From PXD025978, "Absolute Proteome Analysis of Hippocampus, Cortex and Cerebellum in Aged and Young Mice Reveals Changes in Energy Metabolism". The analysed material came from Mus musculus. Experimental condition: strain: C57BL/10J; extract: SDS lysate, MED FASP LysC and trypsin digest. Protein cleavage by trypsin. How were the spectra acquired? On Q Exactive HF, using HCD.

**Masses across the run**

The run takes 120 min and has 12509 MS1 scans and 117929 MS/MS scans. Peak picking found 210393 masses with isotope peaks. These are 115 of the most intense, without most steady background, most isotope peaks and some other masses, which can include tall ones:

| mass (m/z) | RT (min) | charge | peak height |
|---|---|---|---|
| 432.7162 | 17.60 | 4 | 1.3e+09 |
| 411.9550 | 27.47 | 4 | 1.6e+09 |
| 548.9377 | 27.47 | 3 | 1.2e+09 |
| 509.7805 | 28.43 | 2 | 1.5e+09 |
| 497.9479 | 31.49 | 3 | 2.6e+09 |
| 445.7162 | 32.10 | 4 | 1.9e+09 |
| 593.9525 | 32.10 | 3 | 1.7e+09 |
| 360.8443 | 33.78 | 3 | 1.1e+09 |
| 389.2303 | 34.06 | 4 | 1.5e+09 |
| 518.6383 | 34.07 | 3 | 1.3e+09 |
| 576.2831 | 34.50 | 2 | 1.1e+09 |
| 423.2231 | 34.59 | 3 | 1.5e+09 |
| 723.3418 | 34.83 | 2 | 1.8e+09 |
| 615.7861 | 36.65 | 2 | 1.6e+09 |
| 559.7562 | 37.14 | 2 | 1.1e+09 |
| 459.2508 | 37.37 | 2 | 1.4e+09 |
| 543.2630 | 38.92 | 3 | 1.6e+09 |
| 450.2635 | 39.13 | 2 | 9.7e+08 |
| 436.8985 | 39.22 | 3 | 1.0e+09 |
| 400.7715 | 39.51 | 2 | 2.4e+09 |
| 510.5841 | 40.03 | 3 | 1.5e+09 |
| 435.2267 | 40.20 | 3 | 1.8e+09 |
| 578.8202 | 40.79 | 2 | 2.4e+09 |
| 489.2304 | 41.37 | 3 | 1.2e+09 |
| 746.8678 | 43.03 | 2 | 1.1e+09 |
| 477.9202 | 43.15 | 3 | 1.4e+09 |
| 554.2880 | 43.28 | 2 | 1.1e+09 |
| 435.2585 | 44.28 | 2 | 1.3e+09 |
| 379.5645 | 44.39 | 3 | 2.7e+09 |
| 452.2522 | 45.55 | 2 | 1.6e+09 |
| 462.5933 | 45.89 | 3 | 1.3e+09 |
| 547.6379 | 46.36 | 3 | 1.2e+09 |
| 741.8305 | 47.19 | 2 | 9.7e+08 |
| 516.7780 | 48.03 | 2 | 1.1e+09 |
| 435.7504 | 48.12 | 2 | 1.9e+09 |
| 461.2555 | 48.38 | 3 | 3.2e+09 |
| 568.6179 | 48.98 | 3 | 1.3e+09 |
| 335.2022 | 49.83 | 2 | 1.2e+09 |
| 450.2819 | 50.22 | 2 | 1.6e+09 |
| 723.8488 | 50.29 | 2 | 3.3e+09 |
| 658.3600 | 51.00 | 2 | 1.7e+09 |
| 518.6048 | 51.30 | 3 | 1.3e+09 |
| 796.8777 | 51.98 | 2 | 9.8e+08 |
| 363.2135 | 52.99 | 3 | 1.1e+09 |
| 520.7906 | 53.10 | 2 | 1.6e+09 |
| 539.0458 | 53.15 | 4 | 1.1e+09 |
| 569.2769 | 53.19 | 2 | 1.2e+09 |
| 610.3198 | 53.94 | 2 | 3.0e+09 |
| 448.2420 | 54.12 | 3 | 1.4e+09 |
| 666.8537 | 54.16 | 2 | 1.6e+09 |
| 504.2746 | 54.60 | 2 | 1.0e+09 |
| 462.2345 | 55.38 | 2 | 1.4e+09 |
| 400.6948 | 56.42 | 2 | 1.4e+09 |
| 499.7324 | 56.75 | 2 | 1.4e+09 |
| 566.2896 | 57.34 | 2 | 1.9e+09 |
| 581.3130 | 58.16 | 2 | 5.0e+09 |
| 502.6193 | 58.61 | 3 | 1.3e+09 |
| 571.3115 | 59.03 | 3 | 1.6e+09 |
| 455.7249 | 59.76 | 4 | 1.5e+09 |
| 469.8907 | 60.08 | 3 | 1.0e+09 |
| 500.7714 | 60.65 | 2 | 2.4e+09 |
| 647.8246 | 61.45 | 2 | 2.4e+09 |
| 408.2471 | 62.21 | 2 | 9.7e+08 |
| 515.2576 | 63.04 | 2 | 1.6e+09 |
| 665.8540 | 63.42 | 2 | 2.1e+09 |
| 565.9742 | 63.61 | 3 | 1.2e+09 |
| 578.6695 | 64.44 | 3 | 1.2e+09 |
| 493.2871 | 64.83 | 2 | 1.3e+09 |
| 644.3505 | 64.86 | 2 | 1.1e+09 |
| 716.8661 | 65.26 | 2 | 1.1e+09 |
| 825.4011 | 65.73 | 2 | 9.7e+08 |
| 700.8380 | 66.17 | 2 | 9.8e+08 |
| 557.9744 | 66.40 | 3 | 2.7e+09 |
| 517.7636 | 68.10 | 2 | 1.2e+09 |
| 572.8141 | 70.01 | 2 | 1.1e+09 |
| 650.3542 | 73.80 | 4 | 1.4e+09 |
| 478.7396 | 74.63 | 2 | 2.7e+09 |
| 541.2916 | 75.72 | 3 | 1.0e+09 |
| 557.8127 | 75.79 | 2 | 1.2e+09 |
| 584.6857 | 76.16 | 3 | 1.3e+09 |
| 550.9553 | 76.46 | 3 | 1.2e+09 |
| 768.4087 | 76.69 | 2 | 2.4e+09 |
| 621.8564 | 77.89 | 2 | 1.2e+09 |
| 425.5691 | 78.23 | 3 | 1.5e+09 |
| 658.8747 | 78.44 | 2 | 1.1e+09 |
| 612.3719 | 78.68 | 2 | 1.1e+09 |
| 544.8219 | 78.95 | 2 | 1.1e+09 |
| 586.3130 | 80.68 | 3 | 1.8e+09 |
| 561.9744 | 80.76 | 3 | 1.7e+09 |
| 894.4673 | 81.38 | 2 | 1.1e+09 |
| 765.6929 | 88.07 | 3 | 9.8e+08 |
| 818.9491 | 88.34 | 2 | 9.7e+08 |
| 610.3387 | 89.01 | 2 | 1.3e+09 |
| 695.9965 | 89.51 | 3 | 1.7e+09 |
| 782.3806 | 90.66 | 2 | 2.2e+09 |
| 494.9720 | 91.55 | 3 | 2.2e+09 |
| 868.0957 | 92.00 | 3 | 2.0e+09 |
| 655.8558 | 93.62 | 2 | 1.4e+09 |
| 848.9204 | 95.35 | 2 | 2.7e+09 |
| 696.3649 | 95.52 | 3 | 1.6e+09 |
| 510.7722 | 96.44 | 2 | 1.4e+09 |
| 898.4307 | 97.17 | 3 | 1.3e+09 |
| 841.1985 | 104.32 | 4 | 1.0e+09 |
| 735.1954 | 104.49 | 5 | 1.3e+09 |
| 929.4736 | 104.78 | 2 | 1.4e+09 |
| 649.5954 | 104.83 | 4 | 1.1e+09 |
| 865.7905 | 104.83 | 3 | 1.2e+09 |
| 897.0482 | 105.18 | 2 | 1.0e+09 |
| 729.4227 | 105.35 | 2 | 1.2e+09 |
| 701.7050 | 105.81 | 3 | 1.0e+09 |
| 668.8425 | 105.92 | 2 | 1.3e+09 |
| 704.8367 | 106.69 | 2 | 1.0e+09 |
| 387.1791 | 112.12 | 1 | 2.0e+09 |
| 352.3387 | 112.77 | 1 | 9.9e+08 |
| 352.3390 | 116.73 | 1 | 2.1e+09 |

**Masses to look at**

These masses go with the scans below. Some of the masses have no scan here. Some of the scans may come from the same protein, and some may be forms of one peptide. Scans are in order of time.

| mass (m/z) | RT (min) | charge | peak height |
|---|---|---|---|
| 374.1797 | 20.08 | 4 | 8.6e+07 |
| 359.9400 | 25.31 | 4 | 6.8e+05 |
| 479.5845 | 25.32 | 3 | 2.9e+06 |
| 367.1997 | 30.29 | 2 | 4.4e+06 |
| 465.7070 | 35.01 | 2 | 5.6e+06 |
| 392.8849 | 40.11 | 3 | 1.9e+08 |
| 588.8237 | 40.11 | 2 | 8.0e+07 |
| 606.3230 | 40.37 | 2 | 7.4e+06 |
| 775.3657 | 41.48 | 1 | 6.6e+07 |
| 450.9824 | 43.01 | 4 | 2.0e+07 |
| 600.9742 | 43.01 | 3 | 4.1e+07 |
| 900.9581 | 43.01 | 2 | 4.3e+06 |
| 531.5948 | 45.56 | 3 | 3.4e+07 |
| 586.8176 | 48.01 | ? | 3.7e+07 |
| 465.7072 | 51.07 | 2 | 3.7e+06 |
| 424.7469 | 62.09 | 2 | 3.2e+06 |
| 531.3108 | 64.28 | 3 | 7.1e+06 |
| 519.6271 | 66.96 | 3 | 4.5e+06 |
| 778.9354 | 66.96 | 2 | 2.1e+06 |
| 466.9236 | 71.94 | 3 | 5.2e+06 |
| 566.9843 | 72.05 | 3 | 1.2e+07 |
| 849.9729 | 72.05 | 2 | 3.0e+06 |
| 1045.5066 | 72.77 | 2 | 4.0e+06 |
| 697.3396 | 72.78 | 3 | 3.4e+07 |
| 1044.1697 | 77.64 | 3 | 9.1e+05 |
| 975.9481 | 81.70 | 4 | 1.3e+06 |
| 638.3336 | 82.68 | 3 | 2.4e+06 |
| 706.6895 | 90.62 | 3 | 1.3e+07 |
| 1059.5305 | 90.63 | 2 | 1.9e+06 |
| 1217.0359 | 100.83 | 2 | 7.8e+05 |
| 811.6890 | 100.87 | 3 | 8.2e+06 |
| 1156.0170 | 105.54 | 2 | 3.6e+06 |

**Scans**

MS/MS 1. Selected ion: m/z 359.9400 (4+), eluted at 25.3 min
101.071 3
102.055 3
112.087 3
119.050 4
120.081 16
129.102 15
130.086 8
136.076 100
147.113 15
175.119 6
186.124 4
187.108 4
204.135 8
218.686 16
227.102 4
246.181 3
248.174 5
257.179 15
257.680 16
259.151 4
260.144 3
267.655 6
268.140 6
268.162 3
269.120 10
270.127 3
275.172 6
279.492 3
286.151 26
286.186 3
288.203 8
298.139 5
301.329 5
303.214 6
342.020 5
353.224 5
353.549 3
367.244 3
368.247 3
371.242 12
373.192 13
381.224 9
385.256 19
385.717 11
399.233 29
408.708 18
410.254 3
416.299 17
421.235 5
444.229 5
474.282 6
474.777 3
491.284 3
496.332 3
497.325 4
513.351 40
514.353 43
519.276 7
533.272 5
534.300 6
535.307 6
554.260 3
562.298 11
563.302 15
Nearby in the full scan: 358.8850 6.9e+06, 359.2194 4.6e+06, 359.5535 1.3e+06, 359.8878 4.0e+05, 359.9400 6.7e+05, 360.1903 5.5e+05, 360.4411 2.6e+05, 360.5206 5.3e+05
ID: GRPHAPEAAQFAGK
Confidence: 0.99
Protein: SHC-transforming protein 3 (Shc3, Q61120)
Fragment assignments: {"101.071": "immonium Q", "102.055": "immonium E", "112.087": "immonium R-NH3", "120.081": "immonium F", "129.102": "y1-H2O", "130.086": "y1-NH3", "147.113": "y1", "186.124": "y2-H2O", "187.108": "y2-NH3", "204.135": "y2", "260.144": "b5++", "275.172": "y3", "373.192": "b7++", "408.708": "b8++", "444.229": "b9++", "491.284": "a5", "519.276": "b5", "533.272": "y5-NH3"}
Likely also present: ERLYPLRK/3 at m/z 358.89, with b2 286.151, y2 303.214, b3 399.233, y3 416.299, y4 513.351, b4 562.298

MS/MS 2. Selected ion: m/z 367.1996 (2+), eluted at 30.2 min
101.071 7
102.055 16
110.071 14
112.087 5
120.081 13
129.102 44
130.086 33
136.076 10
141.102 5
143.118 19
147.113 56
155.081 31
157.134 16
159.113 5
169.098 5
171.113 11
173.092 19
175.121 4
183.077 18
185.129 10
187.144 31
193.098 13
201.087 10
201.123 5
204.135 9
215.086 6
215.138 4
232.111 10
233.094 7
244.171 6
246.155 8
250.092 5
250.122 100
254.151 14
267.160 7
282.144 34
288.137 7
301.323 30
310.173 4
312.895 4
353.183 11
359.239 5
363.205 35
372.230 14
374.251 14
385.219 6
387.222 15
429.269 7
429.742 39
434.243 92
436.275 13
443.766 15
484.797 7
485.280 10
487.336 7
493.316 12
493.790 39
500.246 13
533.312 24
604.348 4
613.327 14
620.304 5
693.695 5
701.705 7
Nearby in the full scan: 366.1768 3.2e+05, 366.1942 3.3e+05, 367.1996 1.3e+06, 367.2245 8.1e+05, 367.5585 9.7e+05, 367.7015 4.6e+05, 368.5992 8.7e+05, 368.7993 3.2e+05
ID: EAVAICK
Confidence: 0.99
Protein: Protein kinase C gamma type (Prkcg, P63318) (or a close relative)
Fragment assignments: {"102.055": "a1", "129.102": "y1-H2O", "130.086": "y1-NH3", "143.118": "int. AV-CO", "147.113": "y1", "157.134": "int. AI-CO", "171.113": "int. AV", "173.092": "a2", "183.077": "b2-H2O", "185.129": "int. AI", "201.087": "b2", "232.111": "y2-H2O", "233.094": "y2-NH3", "250.122": "y2", "267.160": "y5++", "282.144": "b3-H2O", "288.137": "int. AIC", "353.183": "b4-H2O", "363.205": "y3", "434.243": "y4", "533.312": "y5", "604.348": "y6"}

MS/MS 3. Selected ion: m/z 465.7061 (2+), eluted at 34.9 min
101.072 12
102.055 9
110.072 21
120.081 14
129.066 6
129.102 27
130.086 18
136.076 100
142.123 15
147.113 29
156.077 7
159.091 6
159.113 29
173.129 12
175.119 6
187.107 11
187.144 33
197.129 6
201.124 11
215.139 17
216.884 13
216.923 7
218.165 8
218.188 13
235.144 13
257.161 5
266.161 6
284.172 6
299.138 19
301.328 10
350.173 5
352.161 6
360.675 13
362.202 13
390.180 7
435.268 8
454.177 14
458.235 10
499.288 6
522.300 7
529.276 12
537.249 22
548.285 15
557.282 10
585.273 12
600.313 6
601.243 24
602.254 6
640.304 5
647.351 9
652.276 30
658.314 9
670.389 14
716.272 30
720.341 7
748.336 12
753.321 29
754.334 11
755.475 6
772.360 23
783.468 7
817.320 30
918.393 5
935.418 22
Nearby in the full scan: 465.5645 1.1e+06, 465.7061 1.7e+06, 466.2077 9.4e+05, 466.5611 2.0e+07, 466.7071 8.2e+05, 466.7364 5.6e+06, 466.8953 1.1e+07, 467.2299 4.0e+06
ID: ITDFGM(ox)CK
Confidence: 0.99
Protein: Protein kinase C gamma type (Prkcg, P63318)
Fragment assignments: {"120.081": "immonium F", "129.102": "y1-H2O", "130.086": "y1-NH3", "147.113": "y1", "187.144": "a2", "197.129": "b2-H2O", "215.139": "b2", "390.180": "y4-CH4SO", "454.177": "y4", "537.249": "y5-CH4SO", "601.243": "y5", "652.276": "y6-CH4SO", "716.272": "y6", "753.321": "y7-CH4SO", "817.320": "y7"}
Likely also present: ISVYYNEASSHK/3 at m/z 466.56, with b2 201.124, y2 284.172, y4 458.235, y6 658.314, y7 772.360, y8 935.418

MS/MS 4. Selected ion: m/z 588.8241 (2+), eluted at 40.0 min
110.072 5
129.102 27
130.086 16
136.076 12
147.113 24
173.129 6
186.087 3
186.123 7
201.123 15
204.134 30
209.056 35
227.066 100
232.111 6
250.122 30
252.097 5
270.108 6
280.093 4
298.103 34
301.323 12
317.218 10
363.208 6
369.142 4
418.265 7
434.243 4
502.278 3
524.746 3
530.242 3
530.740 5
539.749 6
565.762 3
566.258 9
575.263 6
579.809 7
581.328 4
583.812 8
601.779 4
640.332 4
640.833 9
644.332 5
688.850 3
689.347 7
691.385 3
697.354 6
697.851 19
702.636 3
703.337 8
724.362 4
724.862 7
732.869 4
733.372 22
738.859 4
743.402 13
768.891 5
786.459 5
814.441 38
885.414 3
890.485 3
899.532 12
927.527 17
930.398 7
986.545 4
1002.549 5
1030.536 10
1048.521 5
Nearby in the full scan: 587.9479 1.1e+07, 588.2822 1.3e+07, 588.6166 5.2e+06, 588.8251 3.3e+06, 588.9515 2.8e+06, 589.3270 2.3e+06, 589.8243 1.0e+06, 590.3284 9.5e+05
Compared with scan 2, this peptide measures about 443.25 Da heavier. Recurring here: scan 2's y1, y2, y3 and y4. Moved by the same mass: scan 2's b2 to 644.332 (b6 here).
ID: SLSREAVAICK
Confidence: 0.99
Protein: Protein kinase C gamma type (Prkcg, P63318)
Fragment assignments: {"129.102": "y1-H2O", "130.086": "y1-NH3", "147.113": "y1", "173.129": "a2", "201.123": "b2", "232.111": "y2-H2O", "250.122": "y2", "363.208": "y3", "434.243": "y4", "644.332": "b6", "743.402": "b7", "814.441": "b8", "899.532": "a9", "927.527": "b9", "1030.536": "b10"}

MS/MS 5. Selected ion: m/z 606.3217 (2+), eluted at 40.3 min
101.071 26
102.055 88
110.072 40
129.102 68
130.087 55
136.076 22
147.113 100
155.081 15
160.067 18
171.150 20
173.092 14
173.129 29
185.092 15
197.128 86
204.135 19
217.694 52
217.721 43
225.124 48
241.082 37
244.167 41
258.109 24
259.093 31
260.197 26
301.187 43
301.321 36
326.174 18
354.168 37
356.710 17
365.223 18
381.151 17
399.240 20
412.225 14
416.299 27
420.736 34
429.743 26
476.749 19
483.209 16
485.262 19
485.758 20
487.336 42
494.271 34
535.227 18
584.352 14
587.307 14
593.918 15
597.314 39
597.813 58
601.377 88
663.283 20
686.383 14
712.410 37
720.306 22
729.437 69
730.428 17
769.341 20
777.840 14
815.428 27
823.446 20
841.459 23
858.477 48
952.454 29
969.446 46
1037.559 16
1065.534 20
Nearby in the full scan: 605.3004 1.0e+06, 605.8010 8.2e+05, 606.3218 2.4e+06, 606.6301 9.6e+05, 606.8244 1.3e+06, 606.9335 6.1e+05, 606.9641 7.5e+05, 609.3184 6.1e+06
ID: (pyro)-QLEEQNARLK
Confidence: 0.99
Protein: Dynactin subunit 1 (Dctn1, O08788)
Fragment assignments: {"101.071": "immonium Q", "102.055": "immonium E", "129.102": "y1-H2O", "130.087": "y1-NH3", "147.113": "y1", "197.128": "a2", "225.124": "b2", "241.082": "int. EE-H2O", "258.109": "int. EQ", "259.093": "int. EE", "260.197": "y2", "326.174": "a3", "354.168": "b3", "356.710": "y6-NH3++", "365.223": "y6++", "416.299": "y3", "420.736": "y7-H2O++", "429.743": "y7++", "483.209": "b4", "485.262": "y8-H2O++", "485.758": "y8-NH3++", "487.336": "y4", "494.271": "y8++", "584.352": "y5-NH3", "597.314": "parent-H2O++", "597.813": "parent-NH3++", "601.377": "y5", "712.410": "y6-NH3", "729.437": "y6", "841.459": "y7-NH3", "858.477": "y7", "952.454": "b8", "1065.534": "b9"}
Likely also present: HEGGPGQGPSVEGLNTPGK/3 at m/z 606.63, with y2 204.135, y3 301.187, b4 381.151, b6 535.227, b7 663.283, y7 686.383, b8 720.306, y8 815.428

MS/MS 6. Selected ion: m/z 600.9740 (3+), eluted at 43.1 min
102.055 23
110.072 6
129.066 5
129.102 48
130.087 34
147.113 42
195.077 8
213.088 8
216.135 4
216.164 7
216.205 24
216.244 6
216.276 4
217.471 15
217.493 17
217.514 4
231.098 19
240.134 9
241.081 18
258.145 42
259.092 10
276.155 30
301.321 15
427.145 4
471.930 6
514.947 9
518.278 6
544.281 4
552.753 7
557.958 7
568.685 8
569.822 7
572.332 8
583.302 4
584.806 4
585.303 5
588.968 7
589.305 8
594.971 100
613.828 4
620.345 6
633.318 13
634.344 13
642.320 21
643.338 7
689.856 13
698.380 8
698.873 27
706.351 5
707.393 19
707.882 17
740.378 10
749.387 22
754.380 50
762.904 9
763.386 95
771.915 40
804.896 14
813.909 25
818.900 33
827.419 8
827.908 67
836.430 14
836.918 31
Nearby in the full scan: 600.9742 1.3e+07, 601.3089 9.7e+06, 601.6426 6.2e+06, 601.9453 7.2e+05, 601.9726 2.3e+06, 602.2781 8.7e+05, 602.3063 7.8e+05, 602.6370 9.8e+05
ID: EEEGLRAQVRDLEEK
Confidence: 0.99
Protein: Dynactin subunit 1 (Dctn1, O08788)
Fragment assignments: {"102.055": "a1", "129.102": "y1-H2O", "130.087": "y1-NH3", "147.113": "y1", "231.098": "a2", "241.081": "b2-H2O", "258.145": "y2-H2O", "259.092": "b2", "276.155": "y2", "427.145": "b4-H2O", "471.930": "y12+++", "514.947": "y13+++", "518.278": "y4", "544.281": "y9++", "557.958": "y14+++", "584.806": "b10++", "585.303": "b10++ iso1", "594.971": "parent-H2O+++", "613.828": "y10-NH3++", "633.318": "y5", "642.320": "b11++", "689.856": "b12-H2O++", "698.380": "y12-H2O++", "698.873": "b12++", "707.393": "y12++", "754.380": "b13-H2O++", "762.904": "y13-H2O++", "763.386": "b13++", "771.915": "y13++", "818.900": "b14-H2O++", "827.419": "y14-H2O++", "827.908": "b14++", "836.430": "y14++"}

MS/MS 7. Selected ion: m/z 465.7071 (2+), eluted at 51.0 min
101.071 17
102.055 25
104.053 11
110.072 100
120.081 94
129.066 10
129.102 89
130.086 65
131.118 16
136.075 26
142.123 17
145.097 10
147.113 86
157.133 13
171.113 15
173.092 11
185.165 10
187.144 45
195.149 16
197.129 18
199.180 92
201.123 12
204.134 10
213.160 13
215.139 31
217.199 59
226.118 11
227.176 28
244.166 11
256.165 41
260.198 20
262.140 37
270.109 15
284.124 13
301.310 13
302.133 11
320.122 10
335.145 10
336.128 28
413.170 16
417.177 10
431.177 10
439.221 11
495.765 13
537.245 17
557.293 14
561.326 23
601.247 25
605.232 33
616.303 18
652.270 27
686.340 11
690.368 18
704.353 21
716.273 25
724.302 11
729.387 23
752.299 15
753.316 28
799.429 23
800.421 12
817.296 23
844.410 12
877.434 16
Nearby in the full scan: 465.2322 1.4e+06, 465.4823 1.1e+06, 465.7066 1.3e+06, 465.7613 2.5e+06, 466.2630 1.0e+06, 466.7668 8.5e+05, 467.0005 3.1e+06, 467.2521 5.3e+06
The same precursor as scan 3, but 16 min later. The peaks in common include that scan's b2, y1, y5 and y6.
ID: ITDFGM(ox)CK
Confidence: 0.90
Protein: Protein kinase C gamma type (Prkcg, P63318)
Fragment assignments: {"104.053": "immonium M", "120.081": "immonium F", "129.102": "y1-H2O", "130.086": "y1-NH3", "147.113": "y1", "187.144": "a2", "197.129": "b2-H2O", "215.139": "b2", "320.122": "int. DFG", "537.245": "y5-CH4SO", "601.247": "y5", "716.273": "y6"}

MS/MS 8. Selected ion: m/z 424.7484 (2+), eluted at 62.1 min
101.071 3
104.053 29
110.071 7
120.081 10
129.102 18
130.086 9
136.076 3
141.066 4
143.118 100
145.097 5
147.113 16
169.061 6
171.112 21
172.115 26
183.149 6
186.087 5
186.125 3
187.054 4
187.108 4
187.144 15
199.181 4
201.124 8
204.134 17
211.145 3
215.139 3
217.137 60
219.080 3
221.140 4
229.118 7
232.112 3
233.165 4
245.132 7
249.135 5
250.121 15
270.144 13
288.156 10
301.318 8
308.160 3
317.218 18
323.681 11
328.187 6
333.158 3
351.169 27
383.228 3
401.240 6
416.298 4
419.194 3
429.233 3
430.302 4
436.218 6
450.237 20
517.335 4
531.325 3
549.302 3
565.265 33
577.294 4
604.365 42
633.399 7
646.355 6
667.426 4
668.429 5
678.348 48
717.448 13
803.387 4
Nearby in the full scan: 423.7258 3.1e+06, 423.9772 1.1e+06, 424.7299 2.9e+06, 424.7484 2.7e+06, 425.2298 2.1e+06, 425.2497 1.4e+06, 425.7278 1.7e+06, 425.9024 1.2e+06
ID: MLSSILGK
Confidence: 0.99
Protein: SHC-transforming protein 3 (Shc3, Q61120)
Fragment assignments: {"104.053": "immonium M", "129.102": "y1-H2O", "130.086": "y1-NH3", "147.113": "y1", "186.125": "y2-H2O", "187.108": "y2-NH3", "204.134": "y2", "217.137": "a2", "245.132": "b2", "270.144": "int. LSS-H2O", "288.156": "int. LSS", "317.218": "y3", "401.240": "int. LSSI", "419.194": "b4", "430.302": "y4", "517.335": "y5", "604.365": "y6", "717.448": "y7"}
Likely also present: GLLDVTCK/2 at m/z 424.73, with b2 171.112, y2 250.121, y3 351.169, y4 450.237, y5 565.265, y6 678.348

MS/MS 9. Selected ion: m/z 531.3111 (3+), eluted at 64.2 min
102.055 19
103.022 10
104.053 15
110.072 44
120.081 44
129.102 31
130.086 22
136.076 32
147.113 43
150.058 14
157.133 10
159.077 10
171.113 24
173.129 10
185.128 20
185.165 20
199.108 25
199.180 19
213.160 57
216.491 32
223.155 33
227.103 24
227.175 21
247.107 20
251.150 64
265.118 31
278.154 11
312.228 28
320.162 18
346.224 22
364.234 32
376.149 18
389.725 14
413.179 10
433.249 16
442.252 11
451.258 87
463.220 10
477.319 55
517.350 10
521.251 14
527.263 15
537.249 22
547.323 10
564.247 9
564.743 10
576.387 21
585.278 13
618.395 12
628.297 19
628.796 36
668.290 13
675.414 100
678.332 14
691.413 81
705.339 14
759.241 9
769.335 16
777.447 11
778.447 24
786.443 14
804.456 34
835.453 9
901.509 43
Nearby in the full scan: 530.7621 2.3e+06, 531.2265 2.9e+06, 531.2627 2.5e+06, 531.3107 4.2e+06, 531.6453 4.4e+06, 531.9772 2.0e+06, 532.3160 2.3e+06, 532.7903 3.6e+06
ID: HLLLVDPEGTIRTK
Confidence: 0.99
Protein: SHC-transforming protein 3 (Shc3, Q61120)
Fragment assignments: {"102.055": "immonium E", "110.072": "immonium H", "129.102": "y1-H2O", "130.086": "y1-NH3", "147.113": "y1", "159.077": "int. GT", "185.165": "int. LV-CO", "199.108": "int. PE-CO", "199.180": "int. LL-CO", "213.160": "int. LV", "223.155": "a2", "227.103": "int. PE", "227.175": "int. LL", "251.150": "b2", "346.224": "b3-H2O", "364.234": "b3", "442.252": "y8-H2O++", "451.258": "y8++", "477.319": "b4", "517.350": "y4", "576.387": "b5", "618.395": "y5", "675.414": "y6", "691.413": "b6", "786.443": "y7-H2O", "804.456": "y7", "901.509": "y8"}

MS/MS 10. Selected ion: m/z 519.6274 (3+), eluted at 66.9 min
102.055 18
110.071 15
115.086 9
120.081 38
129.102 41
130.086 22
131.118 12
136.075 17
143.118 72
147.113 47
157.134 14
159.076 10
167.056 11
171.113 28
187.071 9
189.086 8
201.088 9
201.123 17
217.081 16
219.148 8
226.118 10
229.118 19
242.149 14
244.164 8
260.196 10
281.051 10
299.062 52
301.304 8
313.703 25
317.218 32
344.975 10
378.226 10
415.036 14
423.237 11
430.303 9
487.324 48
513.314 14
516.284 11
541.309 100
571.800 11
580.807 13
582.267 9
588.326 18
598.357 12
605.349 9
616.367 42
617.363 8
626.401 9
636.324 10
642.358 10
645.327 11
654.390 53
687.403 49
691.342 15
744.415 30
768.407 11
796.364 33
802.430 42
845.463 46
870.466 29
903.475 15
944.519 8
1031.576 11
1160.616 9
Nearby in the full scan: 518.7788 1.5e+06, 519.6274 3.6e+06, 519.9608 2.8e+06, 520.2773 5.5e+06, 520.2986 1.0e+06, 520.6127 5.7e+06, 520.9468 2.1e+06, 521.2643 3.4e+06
ID: ALRAEITDAEGLGLK
Confidence: 0.99
Protein: Dynactin subunit 1 (Dctn1, O08788)
Fragment assignments: {"102.055": "immonium E", "129.102": "y1-H2O", "130.086": "y1-NH3", "143.118": "int. GL-CO", "147.113": "y1", "157.134": "a2", "159.076": "int. DA-CO", "171.113": "int. GL", "187.071": "int. DA", "189.086": "int. TD-CO", "201.088": "int. AE", "217.081": "int. TD", "244.164": "y5++", "260.196": "y2", "317.218": "y3", "378.226": "b7++", "430.303": "y4", "487.324": "y5", "513.314": "a5", "541.309": "b5", "598.357": "y6-H2O", "616.367": "y6", "626.401": "a6", "654.390": "b6", "687.403": "y7", "802.430": "y8", "870.466": "b8", "903.475": "y9"}

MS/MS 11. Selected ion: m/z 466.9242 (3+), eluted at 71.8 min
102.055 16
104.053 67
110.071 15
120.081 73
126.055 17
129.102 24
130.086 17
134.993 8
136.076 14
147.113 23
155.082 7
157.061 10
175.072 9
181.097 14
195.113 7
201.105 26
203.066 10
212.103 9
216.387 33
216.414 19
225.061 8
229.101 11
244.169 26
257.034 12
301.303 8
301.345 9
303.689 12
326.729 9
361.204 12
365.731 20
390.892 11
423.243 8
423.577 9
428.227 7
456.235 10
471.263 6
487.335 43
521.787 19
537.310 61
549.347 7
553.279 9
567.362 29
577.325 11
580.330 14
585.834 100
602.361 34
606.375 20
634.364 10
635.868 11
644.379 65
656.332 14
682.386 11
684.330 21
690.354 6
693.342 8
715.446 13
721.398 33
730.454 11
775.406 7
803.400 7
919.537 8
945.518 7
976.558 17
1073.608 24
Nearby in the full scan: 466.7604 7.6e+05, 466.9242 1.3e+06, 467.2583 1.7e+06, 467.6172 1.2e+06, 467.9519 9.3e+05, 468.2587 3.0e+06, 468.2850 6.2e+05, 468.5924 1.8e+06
ID: MPPPGGFLDARLK
Confidence: 0.99
Protein: SHC-transforming protein 3 (Shc3, Q61120)
Fragment assignments: {"104.053": "immonium M", "120.081": "immonium F", "129.102": "y1-H2O", "130.086": "y1-NH3", "147.113": "y1", "155.082": "int. PG", "195.113": "int. PP", "201.105": "a2", "212.103": "int. PGG", "229.101": "b2", "244.169": "y4++", "390.892": "y11+++", "423.243": "y7-NH3++", "487.335": "y4", "537.310": "y10++", "553.279": "int. PPPGGF", "577.325": "y11-NH3++", "585.834": "y11++", "602.361": "y5", "634.364": "y12++", "715.446": "y6", "919.537": "y8", "976.558": "y9", "1073.608": "y10"}

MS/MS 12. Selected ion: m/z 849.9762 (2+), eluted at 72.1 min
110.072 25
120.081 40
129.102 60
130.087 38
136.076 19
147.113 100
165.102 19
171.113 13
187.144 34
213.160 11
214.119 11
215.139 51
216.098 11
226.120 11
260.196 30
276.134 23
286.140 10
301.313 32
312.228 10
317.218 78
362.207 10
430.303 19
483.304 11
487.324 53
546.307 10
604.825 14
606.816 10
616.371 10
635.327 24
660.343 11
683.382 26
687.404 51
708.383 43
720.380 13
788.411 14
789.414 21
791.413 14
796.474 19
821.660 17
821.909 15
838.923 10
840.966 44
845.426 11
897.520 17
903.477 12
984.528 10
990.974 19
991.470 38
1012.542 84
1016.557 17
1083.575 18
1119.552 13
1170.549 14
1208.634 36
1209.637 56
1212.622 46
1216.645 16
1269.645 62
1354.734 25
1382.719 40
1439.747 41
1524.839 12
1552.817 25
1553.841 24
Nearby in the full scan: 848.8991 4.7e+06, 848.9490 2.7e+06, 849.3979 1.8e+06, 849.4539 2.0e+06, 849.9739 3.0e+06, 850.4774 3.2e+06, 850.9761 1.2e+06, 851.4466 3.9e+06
Against scan 10, this peptide measures about 142.08 Da heavier. The peaks in common include that scan's y1, y2, y3, y4, y5, y6, y7 and y9. Moved by the same mass: scan 10's b5 to 683.382 (b7 here), b6 to 796.474 (b8 here), b8 to 1012.542 (b10 here).
ID: AAALRAEITDAEGLGLK
Confidence: 0.99
Protein: Dynactin subunit 1 (Dctn1, O08788)
Fragment assignments: {"129.102": "y1-H2O", "130.087": "y1-NH3", "147.113": "y1", "171.113": "int. GL", "187.144": "int. IT-CO", "214.119": "b3", "215.139": "int. IT", "260.196": "y2", "317.218": "y3", "430.303": "y4", "483.304": "b5", "487.324": "y5", "606.816": "b12++", "616.371": "y6", "635.327": "b13++", "683.382": "b7", "687.404": "y7", "720.380": "b15++", "796.474": "b8", "840.966": "parent-H2O++", "897.520": "b9", "903.477": "y9", "1012.542": "b10", "1016.557": "y10", "1083.575": "b11", "1212.622": "b12", "1216.645": "y12", "1269.645": "b13", "1354.734": "y13-H2O", "1382.719": "b14", "1439.747": "b15", "1524.839": "a16", "1552.817": "b16"}

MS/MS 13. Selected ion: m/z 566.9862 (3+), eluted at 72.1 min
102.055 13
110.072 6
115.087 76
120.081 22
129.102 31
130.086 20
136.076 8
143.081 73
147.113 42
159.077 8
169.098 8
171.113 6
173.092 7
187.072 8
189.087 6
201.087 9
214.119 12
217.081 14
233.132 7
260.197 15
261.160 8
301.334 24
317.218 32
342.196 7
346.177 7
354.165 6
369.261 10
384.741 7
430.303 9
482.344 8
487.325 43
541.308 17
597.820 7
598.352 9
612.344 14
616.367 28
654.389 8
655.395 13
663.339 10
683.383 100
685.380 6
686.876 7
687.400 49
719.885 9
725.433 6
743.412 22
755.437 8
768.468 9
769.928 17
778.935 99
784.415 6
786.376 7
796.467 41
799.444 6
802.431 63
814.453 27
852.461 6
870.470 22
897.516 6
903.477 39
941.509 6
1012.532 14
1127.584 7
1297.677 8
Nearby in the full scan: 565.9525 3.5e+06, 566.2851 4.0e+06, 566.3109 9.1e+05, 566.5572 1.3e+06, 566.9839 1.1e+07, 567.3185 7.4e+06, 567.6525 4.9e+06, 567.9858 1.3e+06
The same neutral mass as scan 12, in a different charge state and at about the same time. The peaks in common include scan 12's y1, y2, y3, y4, y5, y6, y7 and y9.
ID: AAALRAEITDAEGLGLK
Confidence: 0.99
Protein: Dynactin subunit 1 (Dctn1, O08788)
Fragment assignments: {"102.055": "immonium E", "115.087": "a2", "129.102": "y1-H2O", "130.086": "y1-NH3", "143.081": "b2", "147.113": "y1", "159.077": "int. DA-CO", "171.113": "int. GL", "173.092": "int. AE-CO", "187.072": "int. DA", "189.087": "int. TD-CO", "201.087": "int. AE", "214.119": "b3", "217.081": "int. TD", "260.197": "y2", "317.218": "y3", "342.196": "b7++", "430.303": "y4", "487.325": "y5", "598.352": "y6-H2O", "616.367": "y6", "683.383": "b7", "686.876": "y13++", "687.400": "y7", "743.412": "y14++", "768.468": "a8", "769.928": "y15-H2O++", "778.935": "y15++", "784.415": "y8-H2O", "796.467": "b8", "802.431": "y8", "814.453": "y16++", "897.516": "b9", "903.477": "y9", "1127.584": "y11-H2O"}

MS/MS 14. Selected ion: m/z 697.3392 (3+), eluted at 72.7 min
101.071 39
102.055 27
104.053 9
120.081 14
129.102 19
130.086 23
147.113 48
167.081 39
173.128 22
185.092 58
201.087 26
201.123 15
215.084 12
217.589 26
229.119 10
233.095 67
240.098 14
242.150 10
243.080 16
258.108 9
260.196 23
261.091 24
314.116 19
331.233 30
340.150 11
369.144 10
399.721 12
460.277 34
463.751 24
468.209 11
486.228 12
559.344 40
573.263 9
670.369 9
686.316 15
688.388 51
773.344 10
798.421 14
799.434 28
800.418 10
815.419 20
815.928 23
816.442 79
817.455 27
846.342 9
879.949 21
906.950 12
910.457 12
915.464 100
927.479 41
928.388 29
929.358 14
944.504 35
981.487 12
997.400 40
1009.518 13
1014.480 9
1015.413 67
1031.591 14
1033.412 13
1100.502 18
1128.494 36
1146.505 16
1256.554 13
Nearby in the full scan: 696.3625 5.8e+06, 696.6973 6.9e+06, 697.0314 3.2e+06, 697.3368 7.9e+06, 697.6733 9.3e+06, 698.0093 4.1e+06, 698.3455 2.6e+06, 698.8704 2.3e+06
ID: EMAEERAESLQQEVEALK
Confidence: 0.99
Protein: Dynactin subunit 1 (Dctn1, O08788)
Fragment assignments: {"101.071": "immonium Q", "102.055": "a1", "104.053": "immonium M", "129.102": "y1-H2O", "130.086": "y1-NH3", "147.113": "y1", "173.128": "int. SL-CO", "201.087": "int. AE", "201.123": "int. SL", "229.119": "int. EV", "233.095": "a2", "240.098": "int. QE-H2O", "242.150": "int. LQ", "243.080": "b2-H2O", "258.108": "int. QE", "260.196": "y2", "261.091": "b2", "314.116": "b3-H2O", "331.233": "y3", "399.721": "y7-H2O++", "460.277": "y4", "463.751": "y8-H2O++", "486.228": "int. AEER", "559.344": "y5", "670.369": "y6-H2O", "688.388": "y6", "815.419": "y14++", "816.442": "y7", "879.949": "y15++", "906.950": "y16-NH3++", "915.464": "y16++", "927.479": "y8-NH3", "928.388": "b8-H2O", "929.358": "b8-NH3", "944.504": "y8", "1015.413": "b9-H2O", "1033.412": "b9", "1128.494": "b10-H2O", "1146.505": "b10", "1256.554": "b11-H2O"}

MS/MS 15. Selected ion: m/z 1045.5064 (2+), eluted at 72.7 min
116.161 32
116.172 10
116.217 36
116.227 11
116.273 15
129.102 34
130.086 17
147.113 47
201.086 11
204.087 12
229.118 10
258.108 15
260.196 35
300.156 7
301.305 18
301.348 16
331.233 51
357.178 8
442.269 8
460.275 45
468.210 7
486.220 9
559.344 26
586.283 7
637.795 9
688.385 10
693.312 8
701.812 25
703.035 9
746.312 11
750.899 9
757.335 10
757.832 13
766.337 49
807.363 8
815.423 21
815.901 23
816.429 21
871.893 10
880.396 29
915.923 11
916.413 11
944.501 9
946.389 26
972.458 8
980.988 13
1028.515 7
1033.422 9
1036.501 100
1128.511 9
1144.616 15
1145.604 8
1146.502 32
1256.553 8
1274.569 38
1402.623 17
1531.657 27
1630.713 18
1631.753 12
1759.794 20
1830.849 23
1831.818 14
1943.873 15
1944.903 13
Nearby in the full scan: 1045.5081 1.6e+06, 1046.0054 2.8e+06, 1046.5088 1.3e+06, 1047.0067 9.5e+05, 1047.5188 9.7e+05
Same neutral mass as scan 14, in a different charge state and at about the same time. Shared peaks include that scan's y1, y2, y3, y4, y5, y6, y8 and y14++.
ID: EMAEERAESLQQEVEALK
Confidence: 0.99
Protein: Dynactin subunit 1 (Dctn1, O08788)
Fragment assignments: {"129.102": "y1-H2O", "130.086": "y1-NH3", "147.113": "y1", "201.086": "int. AE", "229.118": "int. EV", "258.108": "int. QE", "260.196": "y2", "300.156": "int. VEA", "331.233": "y3", "357.178": "int. QEV", "442.269": "y4-H2O", "460.275": "y4", "486.220": "int. QEVE", "559.344": "y5", "637.795": "b11++", "688.385": "y6", "693.312": "b12-NH3++", "701.812": "b12++", "746.312": "b6", "750.899": "y13++", "757.335": "b13-H2O++", "757.832": "b13-NH3++", "766.337": "b13++", "807.363": "b14-NH3++", "815.423": "y14++", "871.893": "b15-NH3++", "880.396": "b15++", "915.923": "b16++", "944.501": "y8", "946.389": "b8", "972.458": "b17++", "980.988": "y17++", "1033.422": "b9", "1036.501": "parent-H2O++", "1128.511": "b10-H2O", "1144.616": "y10", "1146.502": "b10", "1256.553": "b11-H2O", "1274.569": "b11", "1402.623": "b12", "1531.657": "b13", "1630.713": "b14", "1759.794": "b15", "1830.849": "b16", "1943.873": "b17"}

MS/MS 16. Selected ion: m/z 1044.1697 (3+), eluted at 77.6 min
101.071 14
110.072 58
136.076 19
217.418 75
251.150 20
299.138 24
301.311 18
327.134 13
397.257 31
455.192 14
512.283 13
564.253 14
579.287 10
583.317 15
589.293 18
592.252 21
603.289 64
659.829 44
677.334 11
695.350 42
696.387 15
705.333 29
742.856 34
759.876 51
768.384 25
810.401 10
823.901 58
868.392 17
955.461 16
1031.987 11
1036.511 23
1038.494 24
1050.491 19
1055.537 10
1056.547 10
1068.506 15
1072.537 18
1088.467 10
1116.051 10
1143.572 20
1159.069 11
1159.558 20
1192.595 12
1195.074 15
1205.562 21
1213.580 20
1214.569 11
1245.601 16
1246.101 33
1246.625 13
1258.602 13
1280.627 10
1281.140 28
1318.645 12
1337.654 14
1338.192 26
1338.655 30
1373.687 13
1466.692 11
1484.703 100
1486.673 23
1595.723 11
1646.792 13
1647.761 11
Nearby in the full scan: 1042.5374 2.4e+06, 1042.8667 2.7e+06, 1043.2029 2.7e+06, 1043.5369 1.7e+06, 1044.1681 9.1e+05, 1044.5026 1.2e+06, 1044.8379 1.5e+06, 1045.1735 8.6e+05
ID: YYQHLYSIHLAEQPEDSTMQLADHIK
Confidence: 0.99
Protein: Dynactin subunit 1 (Dctn1, O08788)
Fragment assignments: {"101.071": "immonium Q", "110.072": "immonium H", "136.076": "immonium Y", "251.150": "int. HL", "299.138": "a2", "327.134": "b2", "397.257": "y3", "455.192": "b3", "512.283": "y4", "564.253": "a4", "583.317": "y5", "592.252": "b4", "603.289": "b9++", "659.829": "b10++", "677.334": "a5", "695.350": "b11++", "705.333": "b5", "742.856": "y13++", "759.876": "b12++", "823.901": "b13++", "868.392": "b6", "1031.987": "y18++", "1038.494": "parent-NH3+++", "1050.491": "b8-H2O", "1056.547": "y9", "1068.506": "b8", "1143.572": "y10", "1205.562": "b9", "1213.580": "y21++", "1258.602": "y11", "1318.645": "b10", "1338.655": "y23++", "1466.692": "y13-H2O", "1484.703": "y13", "1595.723": "y14-NH3", "1646.792": "b13"}

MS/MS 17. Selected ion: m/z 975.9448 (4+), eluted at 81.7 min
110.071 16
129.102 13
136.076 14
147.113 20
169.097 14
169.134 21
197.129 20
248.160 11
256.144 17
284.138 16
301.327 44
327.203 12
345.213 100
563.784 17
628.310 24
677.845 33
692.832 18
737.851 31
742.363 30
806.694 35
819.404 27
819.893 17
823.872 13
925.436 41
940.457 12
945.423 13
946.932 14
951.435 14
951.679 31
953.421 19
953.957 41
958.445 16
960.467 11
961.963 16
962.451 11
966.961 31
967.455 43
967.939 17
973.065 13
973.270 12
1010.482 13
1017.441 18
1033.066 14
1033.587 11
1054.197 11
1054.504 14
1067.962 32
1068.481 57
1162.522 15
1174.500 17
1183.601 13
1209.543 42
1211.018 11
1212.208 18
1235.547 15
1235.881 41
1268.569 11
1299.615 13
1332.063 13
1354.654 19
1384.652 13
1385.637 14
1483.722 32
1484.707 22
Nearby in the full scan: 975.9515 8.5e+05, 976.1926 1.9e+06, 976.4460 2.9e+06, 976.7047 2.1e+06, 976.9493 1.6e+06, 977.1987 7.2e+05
ID: VPALQDRMQSLDEPWTEEEGDGPDHPYYNSVPTK
Confidence: 0.90
Protein: SHC-transforming protein 3 (Shc3, Q61120)
Fragment assignments: {"110.071": "immonium H", "129.102": "y1-H2O", "136.076": "immonium Y", "147.113": "y1", "169.097": "int. PA", "169.134": "a2", "197.129": "b2", "248.160": "y2", "256.144": "int. PW-CO", "284.138": "int. PW", "327.203": "y3-H2O", "345.213": "y3", "563.784": "b10++", "677.845": "b12++", "737.851": "y13++", "742.363": "b13++", "806.694": "y21+++", "823.872": "y15++", "925.436": "b16-H2O++", "1017.441": "y18++", "1054.504": "b18-H2O++", "1067.962": "y19++", "1209.543": "y21++", "1235.547": "y32+++", "1235.881": "y32+++ iso1", "1483.722": "b13"}

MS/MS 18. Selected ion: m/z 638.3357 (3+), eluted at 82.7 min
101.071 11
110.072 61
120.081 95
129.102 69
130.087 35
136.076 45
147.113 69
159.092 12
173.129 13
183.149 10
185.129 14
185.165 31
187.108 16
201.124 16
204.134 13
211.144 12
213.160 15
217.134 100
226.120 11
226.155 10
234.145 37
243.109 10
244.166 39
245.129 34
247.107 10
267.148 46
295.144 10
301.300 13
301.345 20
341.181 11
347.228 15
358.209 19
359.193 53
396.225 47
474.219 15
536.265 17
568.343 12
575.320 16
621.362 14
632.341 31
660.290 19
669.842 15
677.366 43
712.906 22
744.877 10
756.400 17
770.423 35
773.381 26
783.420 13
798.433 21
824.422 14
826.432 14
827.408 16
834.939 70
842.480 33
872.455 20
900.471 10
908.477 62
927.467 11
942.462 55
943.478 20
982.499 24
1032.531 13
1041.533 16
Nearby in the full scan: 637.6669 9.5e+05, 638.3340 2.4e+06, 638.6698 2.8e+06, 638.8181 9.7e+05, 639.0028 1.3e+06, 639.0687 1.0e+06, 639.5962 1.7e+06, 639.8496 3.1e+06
ID: PFEDALRNQPLGPMLSK
Confidence: 0.99
Protein: SHC-transforming protein 3 (Shc3, Q61120)
Fragment assignments: {"101.071": "immonium Q", "120.081": "immonium F", "129.102": "y1-H2O", "130.087": "y1-NH3", "147.113": "y1", "173.129": "int. LS-CO", "183.149": "int. PL-CO", "185.129": "int. AL", "201.124": "int. LS", "211.144": "int. PL", "217.134": "a2", "226.120": "int. QP", "234.145": "y2", "243.109": "int. NQ", "245.129": "b2", "347.228": "y3", "396.225": "int. QPLG", "536.265": "b9++", "575.320": "y5", "632.341": "y6", "669.842": "b12++", "712.906": "y13++", "770.423": "y14++", "826.432": "y15-NH3++", "834.939": "y15++", "842.480": "y8", "908.477": "y16++"}

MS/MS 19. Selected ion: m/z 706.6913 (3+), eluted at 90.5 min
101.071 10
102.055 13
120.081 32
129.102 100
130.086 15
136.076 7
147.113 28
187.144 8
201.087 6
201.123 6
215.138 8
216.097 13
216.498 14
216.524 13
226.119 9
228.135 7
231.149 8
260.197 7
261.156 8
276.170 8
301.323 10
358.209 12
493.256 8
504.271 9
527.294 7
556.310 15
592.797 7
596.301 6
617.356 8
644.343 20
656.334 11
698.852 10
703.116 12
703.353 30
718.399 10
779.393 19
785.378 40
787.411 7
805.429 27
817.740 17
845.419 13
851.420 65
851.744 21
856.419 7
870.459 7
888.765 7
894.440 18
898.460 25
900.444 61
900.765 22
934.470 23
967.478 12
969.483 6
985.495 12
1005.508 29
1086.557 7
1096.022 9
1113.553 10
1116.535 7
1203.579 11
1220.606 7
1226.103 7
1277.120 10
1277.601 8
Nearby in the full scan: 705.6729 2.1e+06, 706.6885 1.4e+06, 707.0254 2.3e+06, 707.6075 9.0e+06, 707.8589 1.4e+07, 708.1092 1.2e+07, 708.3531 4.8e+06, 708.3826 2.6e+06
ID: ERLQEELSQAESTIDELK
Confidence: 0.99
Protein: Dynactin subunit 1 (Dctn1, O08788)
Fragment assignments: {"101.071": "immonium Q", "102.055": "a1", "129.102": "y1-H2O", "130.086": "y1-NH3", "147.113": "y1", "187.144": "int. TI-CO", "201.087": "int. AE", "201.123": "int. LS", "215.138": "int. TI", "216.097": "int. SQ", "260.197": "y2", "493.256": "b8++", "504.271": "y4", "527.294": "b4", "592.797": "b10++", "617.356": "y5", "656.334": "b5", "718.399": "y6", "785.378": "b6", "787.411": "y7-H2O", "805.429": "y7", "851.420": "y15-H2O++", "856.419": "b15-H2O++", "898.460": "b7", "934.470": "y8", "967.478": "b8-H2O", "985.495": "b8", "1005.508": "y9", "1113.553": "b9", "1116.535": "y10-NH3", "1203.579": "y11-NH3", "1220.606": "y11"}

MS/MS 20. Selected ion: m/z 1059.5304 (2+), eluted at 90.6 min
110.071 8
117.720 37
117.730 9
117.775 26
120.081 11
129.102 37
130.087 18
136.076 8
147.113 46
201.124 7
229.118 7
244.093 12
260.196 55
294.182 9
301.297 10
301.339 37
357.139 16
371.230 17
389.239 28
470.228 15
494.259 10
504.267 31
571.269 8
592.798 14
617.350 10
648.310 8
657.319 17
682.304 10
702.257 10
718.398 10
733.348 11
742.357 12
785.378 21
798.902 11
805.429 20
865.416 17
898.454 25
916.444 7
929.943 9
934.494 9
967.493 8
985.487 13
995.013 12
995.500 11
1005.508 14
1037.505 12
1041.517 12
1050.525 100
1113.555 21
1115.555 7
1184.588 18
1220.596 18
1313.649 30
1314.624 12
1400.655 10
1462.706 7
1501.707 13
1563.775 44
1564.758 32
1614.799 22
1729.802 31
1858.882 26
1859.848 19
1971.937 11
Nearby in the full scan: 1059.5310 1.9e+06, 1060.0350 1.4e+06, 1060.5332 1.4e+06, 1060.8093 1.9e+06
The same neutral mass as scan 19, in a different charge state and at about the same time. The peaks in common include scan 19's y1, y2, y4, y5, y6, y7, y9 and y11.
ID: ERLQEELSQAESTIDELK
Confidence: 0.99
Protein: Dynactin subunit 1 (Dctn1, O08788)
Fragment assignments: {"129.102": "y1-H2O", "130.087": "y1-NH3", "147.113": "y1", "201.124": "int. LS", "229.118": "int. ID", "260.196": "y2", "371.230": "y3-H2O", "389.239": "y3", "494.259": "y9-H2O++", "504.267": "y4", "592.798": "b10++", "617.350": "y5", "648.310": "b11-H2O++", "657.319": "b11++", "718.398": "y6", "742.357": "b13-H2O++", "785.378": "b6", "798.902": "b14-H2O++", "805.429": "y7", "865.416": "b15++", "898.454": "b7", "929.943": "b16++", "967.493": "b8-H2O", "985.487": "b8", "995.013": "y17++", "1005.508": "y9", "1050.525": "parent-H2O++", "1113.555": "b9", "1115.555": "y10-H2O", "1184.588": "b10", "1220.596": "y11", "1313.649": "b11", "1400.655": "b12", "1462.706": "y13", "1501.707": "b13", "1614.799": "b14", "1729.802": "b15", "1858.882": "b16", "1971.937": "b17"}

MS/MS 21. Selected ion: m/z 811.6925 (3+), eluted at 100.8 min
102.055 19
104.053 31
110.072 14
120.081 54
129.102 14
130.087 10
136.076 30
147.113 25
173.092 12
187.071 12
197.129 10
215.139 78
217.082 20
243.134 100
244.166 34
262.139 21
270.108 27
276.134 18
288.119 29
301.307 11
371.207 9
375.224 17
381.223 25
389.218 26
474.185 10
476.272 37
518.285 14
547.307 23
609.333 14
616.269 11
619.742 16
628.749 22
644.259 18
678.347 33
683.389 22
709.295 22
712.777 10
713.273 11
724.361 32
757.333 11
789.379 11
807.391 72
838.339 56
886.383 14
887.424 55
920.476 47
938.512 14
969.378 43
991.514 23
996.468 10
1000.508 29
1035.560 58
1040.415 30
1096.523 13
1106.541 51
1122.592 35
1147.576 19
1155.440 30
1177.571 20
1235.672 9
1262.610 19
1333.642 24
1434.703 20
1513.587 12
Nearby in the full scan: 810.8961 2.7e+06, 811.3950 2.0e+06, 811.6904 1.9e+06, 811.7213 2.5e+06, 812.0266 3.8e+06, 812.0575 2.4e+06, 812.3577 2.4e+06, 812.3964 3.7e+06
ID: ERYMEEMADTADAIEMATLDK
Confidence: 0.99
Protein: Dynactin subunit 1 (Dctn1, O08788)
Fragment assignments: {"102.055": "a1", "104.053": "immonium M", "129.102": "y1-H2O", "130.087": "y1-NH3", "136.076": "immonium Y", "147.113": "y1", "173.092": "int. TA", "187.071": "int. AD", "197.129": "int. TL-H2O", "215.139": "int. TL", "217.082": "int. DT", "243.134": "int. IE", "262.139": "y2", "270.108": "int. ADT-H2O", "288.119": "int. ADT", "375.224": "y3", "476.272": "y4", "547.307": "y5", "619.742": "b10-H2O++", "628.749": "b10++", "678.347": "y6", "709.295": "b5", "712.777": "b12-H2O++", "713.273": "b12-NH3++", "789.379": "y7-H2O", "807.391": "y7", "838.339": "b6", "920.476": "y8", "969.378": "b7", "991.514": "y9", "1040.415": "b8", "1106.541": "y10", "1155.440": "b9", "1177.571": "y11", "1513.587": "b13"}

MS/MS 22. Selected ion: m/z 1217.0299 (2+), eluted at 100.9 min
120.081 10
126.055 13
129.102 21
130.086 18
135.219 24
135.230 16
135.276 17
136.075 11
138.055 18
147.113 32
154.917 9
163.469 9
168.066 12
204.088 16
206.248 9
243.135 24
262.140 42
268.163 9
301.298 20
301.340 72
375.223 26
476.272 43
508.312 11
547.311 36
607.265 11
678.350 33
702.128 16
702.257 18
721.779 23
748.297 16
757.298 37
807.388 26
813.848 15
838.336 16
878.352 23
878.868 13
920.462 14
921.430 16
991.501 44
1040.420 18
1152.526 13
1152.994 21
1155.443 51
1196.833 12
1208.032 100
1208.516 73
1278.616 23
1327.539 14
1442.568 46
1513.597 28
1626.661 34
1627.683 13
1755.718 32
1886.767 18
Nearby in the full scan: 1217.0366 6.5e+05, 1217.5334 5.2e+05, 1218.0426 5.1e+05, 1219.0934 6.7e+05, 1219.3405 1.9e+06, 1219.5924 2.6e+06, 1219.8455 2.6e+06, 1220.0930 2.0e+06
Same neutral mass as scan 21, in a different charge state and at about the same time. The peaks in common include that scan's y2, y3, y4, y5, y6, y7, y8 and y9.
ID: ERYMEEMADTADAIEMATLDK
Confidence: 0.99
Protein: Dynactin subunit 1 (Dctn1, O08788)
Fragment assignments: {"129.102": "y1-H2O", "130.086": "y1-NH3", "136.075": "immonium Y", "147.113": "y1", "243.135": "int. IE", "262.140": "y2", "375.223": "y3", "476.272": "y4", "547.311": "y5", "678.350": "y6", "721.779": "b12++", "748.297": "b13-H2O++", "757.298": "b13++", "807.388": "y7", "813.848": "b14++", "838.336": "b6", "878.352": "b15++", "920.462": "y8", "991.501": "y9", "1040.420": "b8", "1152.526": "y20++", "1155.443": "b9", "1208.032": "parent-H2O++", "1208.516": "parent-NH3++", "1278.616": "y12", "1327.539": "b11", "1442.568": "b12", "1513.597": "b13", "1626.661": "b14", "1755.718": "b15", "1886.767": "b16"}

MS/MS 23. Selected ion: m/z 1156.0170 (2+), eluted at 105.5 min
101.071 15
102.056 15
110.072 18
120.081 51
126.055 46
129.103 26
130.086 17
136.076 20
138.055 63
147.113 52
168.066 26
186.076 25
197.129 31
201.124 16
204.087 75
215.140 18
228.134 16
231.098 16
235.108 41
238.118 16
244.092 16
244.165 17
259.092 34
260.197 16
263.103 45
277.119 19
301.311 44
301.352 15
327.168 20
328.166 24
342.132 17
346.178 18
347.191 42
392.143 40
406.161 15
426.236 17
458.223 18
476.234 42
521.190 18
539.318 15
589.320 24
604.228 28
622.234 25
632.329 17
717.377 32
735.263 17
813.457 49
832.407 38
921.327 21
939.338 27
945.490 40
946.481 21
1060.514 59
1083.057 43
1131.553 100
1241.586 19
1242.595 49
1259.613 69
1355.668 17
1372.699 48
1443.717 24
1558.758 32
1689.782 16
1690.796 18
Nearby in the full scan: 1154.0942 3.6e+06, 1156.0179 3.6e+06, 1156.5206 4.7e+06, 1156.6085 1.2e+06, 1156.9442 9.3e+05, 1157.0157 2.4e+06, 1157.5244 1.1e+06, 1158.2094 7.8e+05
ID: DFEETMDALQADIDQLEAEK
Confidence: 0.99
Protein: Dynactin subunit 1 (Dctn1, O08788)
Fragment assignments: {"101.071": "immonium Q", "102.056": "immonium E", "120.081": "immonium F", "129.103": "y1-H2O", "130.086": "y1-NH3", "147.113": "y1", "231.098": "int. ET", "235.108": "a2", "244.092": "int. DQ", "259.092": "int. EE", "263.103": "b2", "277.119": "int. FE", "347.191": "y3", "392.143": "b3", "406.161": "int. FEE", "458.223": "y4-H2O", "476.234": "y4", "521.190": "b4", "589.320": "y5", "604.228": "b5-H2O", "622.234": "b5", "717.377": "y6", "735.263": "b6-H2O", "832.407": "y7", "921.327": "b8-H2O", "939.338": "b8", "945.490": "y8", "1060.514": "y9", "1131.553": "y10", "1241.586": "y11-H2O", "1242.595": "y11-NH3", "1259.613": "y11", "1355.668": "y12-NH3", "1372.699": "y12", "1443.717": "y13", "1558.758": "y14", "1689.782": "y15", "1690.796": "y15 iso1"}

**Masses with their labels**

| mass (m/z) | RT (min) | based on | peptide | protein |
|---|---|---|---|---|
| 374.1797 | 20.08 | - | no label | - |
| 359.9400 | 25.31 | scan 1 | GRPHAPEAAQFAGK | Shc3 |
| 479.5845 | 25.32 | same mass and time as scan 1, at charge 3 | GRPHAPEAAQFAGK | Shc3 |
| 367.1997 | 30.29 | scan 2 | EAVAICK | Prkcg (or a close relative) |
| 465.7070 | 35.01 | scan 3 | ITDFGM(ox)CK | Prkcg |
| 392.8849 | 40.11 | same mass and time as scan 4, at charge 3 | SLSREAVAICK | Prkcg |
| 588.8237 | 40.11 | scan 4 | SLSREAVAICK | Prkcg |
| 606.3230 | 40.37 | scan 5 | (pyro)-QLEEQNARLK | Dctn1 |
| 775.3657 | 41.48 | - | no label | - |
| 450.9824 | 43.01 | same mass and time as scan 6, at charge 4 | EEEGLRAQVRDLEEK | Dctn1 |
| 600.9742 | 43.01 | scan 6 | EEEGLRAQVRDLEEK | Dctn1 |
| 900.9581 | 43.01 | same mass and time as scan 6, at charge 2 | EEEGLRAQVRDLEEK | Dctn1 |
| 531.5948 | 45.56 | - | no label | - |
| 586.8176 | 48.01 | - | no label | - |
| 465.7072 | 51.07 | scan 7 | ITDFGM(ox)CK | Prkcg |
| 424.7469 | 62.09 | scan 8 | MLSSILGK | Shc3 |
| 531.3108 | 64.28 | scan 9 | HLLLVDPEGTIRTK | Shc3 |
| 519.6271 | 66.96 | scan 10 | ALRAEITDAEGLGLK | Dctn1 |
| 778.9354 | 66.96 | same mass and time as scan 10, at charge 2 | ALRAEITDAEGLGLK | Dctn1 |
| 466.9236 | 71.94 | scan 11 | MPPPGGFLDARLK | Shc3 |
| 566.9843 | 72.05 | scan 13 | AAALRAEITDAEGLGLK | Dctn1 |
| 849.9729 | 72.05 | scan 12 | AAALRAEITDAEGLGLK | Dctn1 |
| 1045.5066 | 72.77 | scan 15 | EMAEERAESLQQEVEALK | Dctn1 |
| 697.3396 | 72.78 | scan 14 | EMAEERAESLQQEVEALK | Dctn1 |
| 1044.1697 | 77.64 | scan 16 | YYQHLYSIHLAEQPEDSTMQLADHIK | Dctn1 |
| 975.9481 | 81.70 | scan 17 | VPALQDRMQSLDEPWTEEEGDGPDHPYYNSVPTK | Shc3 |
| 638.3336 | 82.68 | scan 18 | PFEDALRNQPLGPMLSK | Shc3 |
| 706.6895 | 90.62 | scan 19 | ERLQEELSQAESTIDELK | Dctn1 |
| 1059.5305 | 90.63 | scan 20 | ERLQEELSQAESTIDELK | Dctn1 |
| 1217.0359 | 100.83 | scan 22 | ERYMEEMADTADAIEMATLDK | Dctn1 |
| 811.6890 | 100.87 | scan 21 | ERYMEEMADTADAIEMATLDK | Dctn1 |
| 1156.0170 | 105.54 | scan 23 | DFEETMDALQADIDQLEAEK | Dctn1 |

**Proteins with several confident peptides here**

- Scans 1, 8, 9, 11, 17 and 18: 6 peptides of SHC-transforming protein 3 (Shc3, Q61120). These scans cover residues 88-95, 195-255, 335-351 and 423-436 of its 474 residues.
- Scans 2, 3, 4 and 7: 3 peptides of Protein kinase C gamma type (Prkcg, P63318). These scans cover residues 496-503 and 577-587 of its 697 residues. 1 of the peptides could also come from a close relative.
- Scans 5, 6, 10, 12, 13, 14, 15, 16, 19, 20, 21, 22 and 23: 9 peptides of Dynactin subunit 1 (Dctn1, O08788). These scans cover residues 216-230, 291-329, 362-371, 410-427, 726-751, 928-944 and 1011-1030 of its 1281 residues.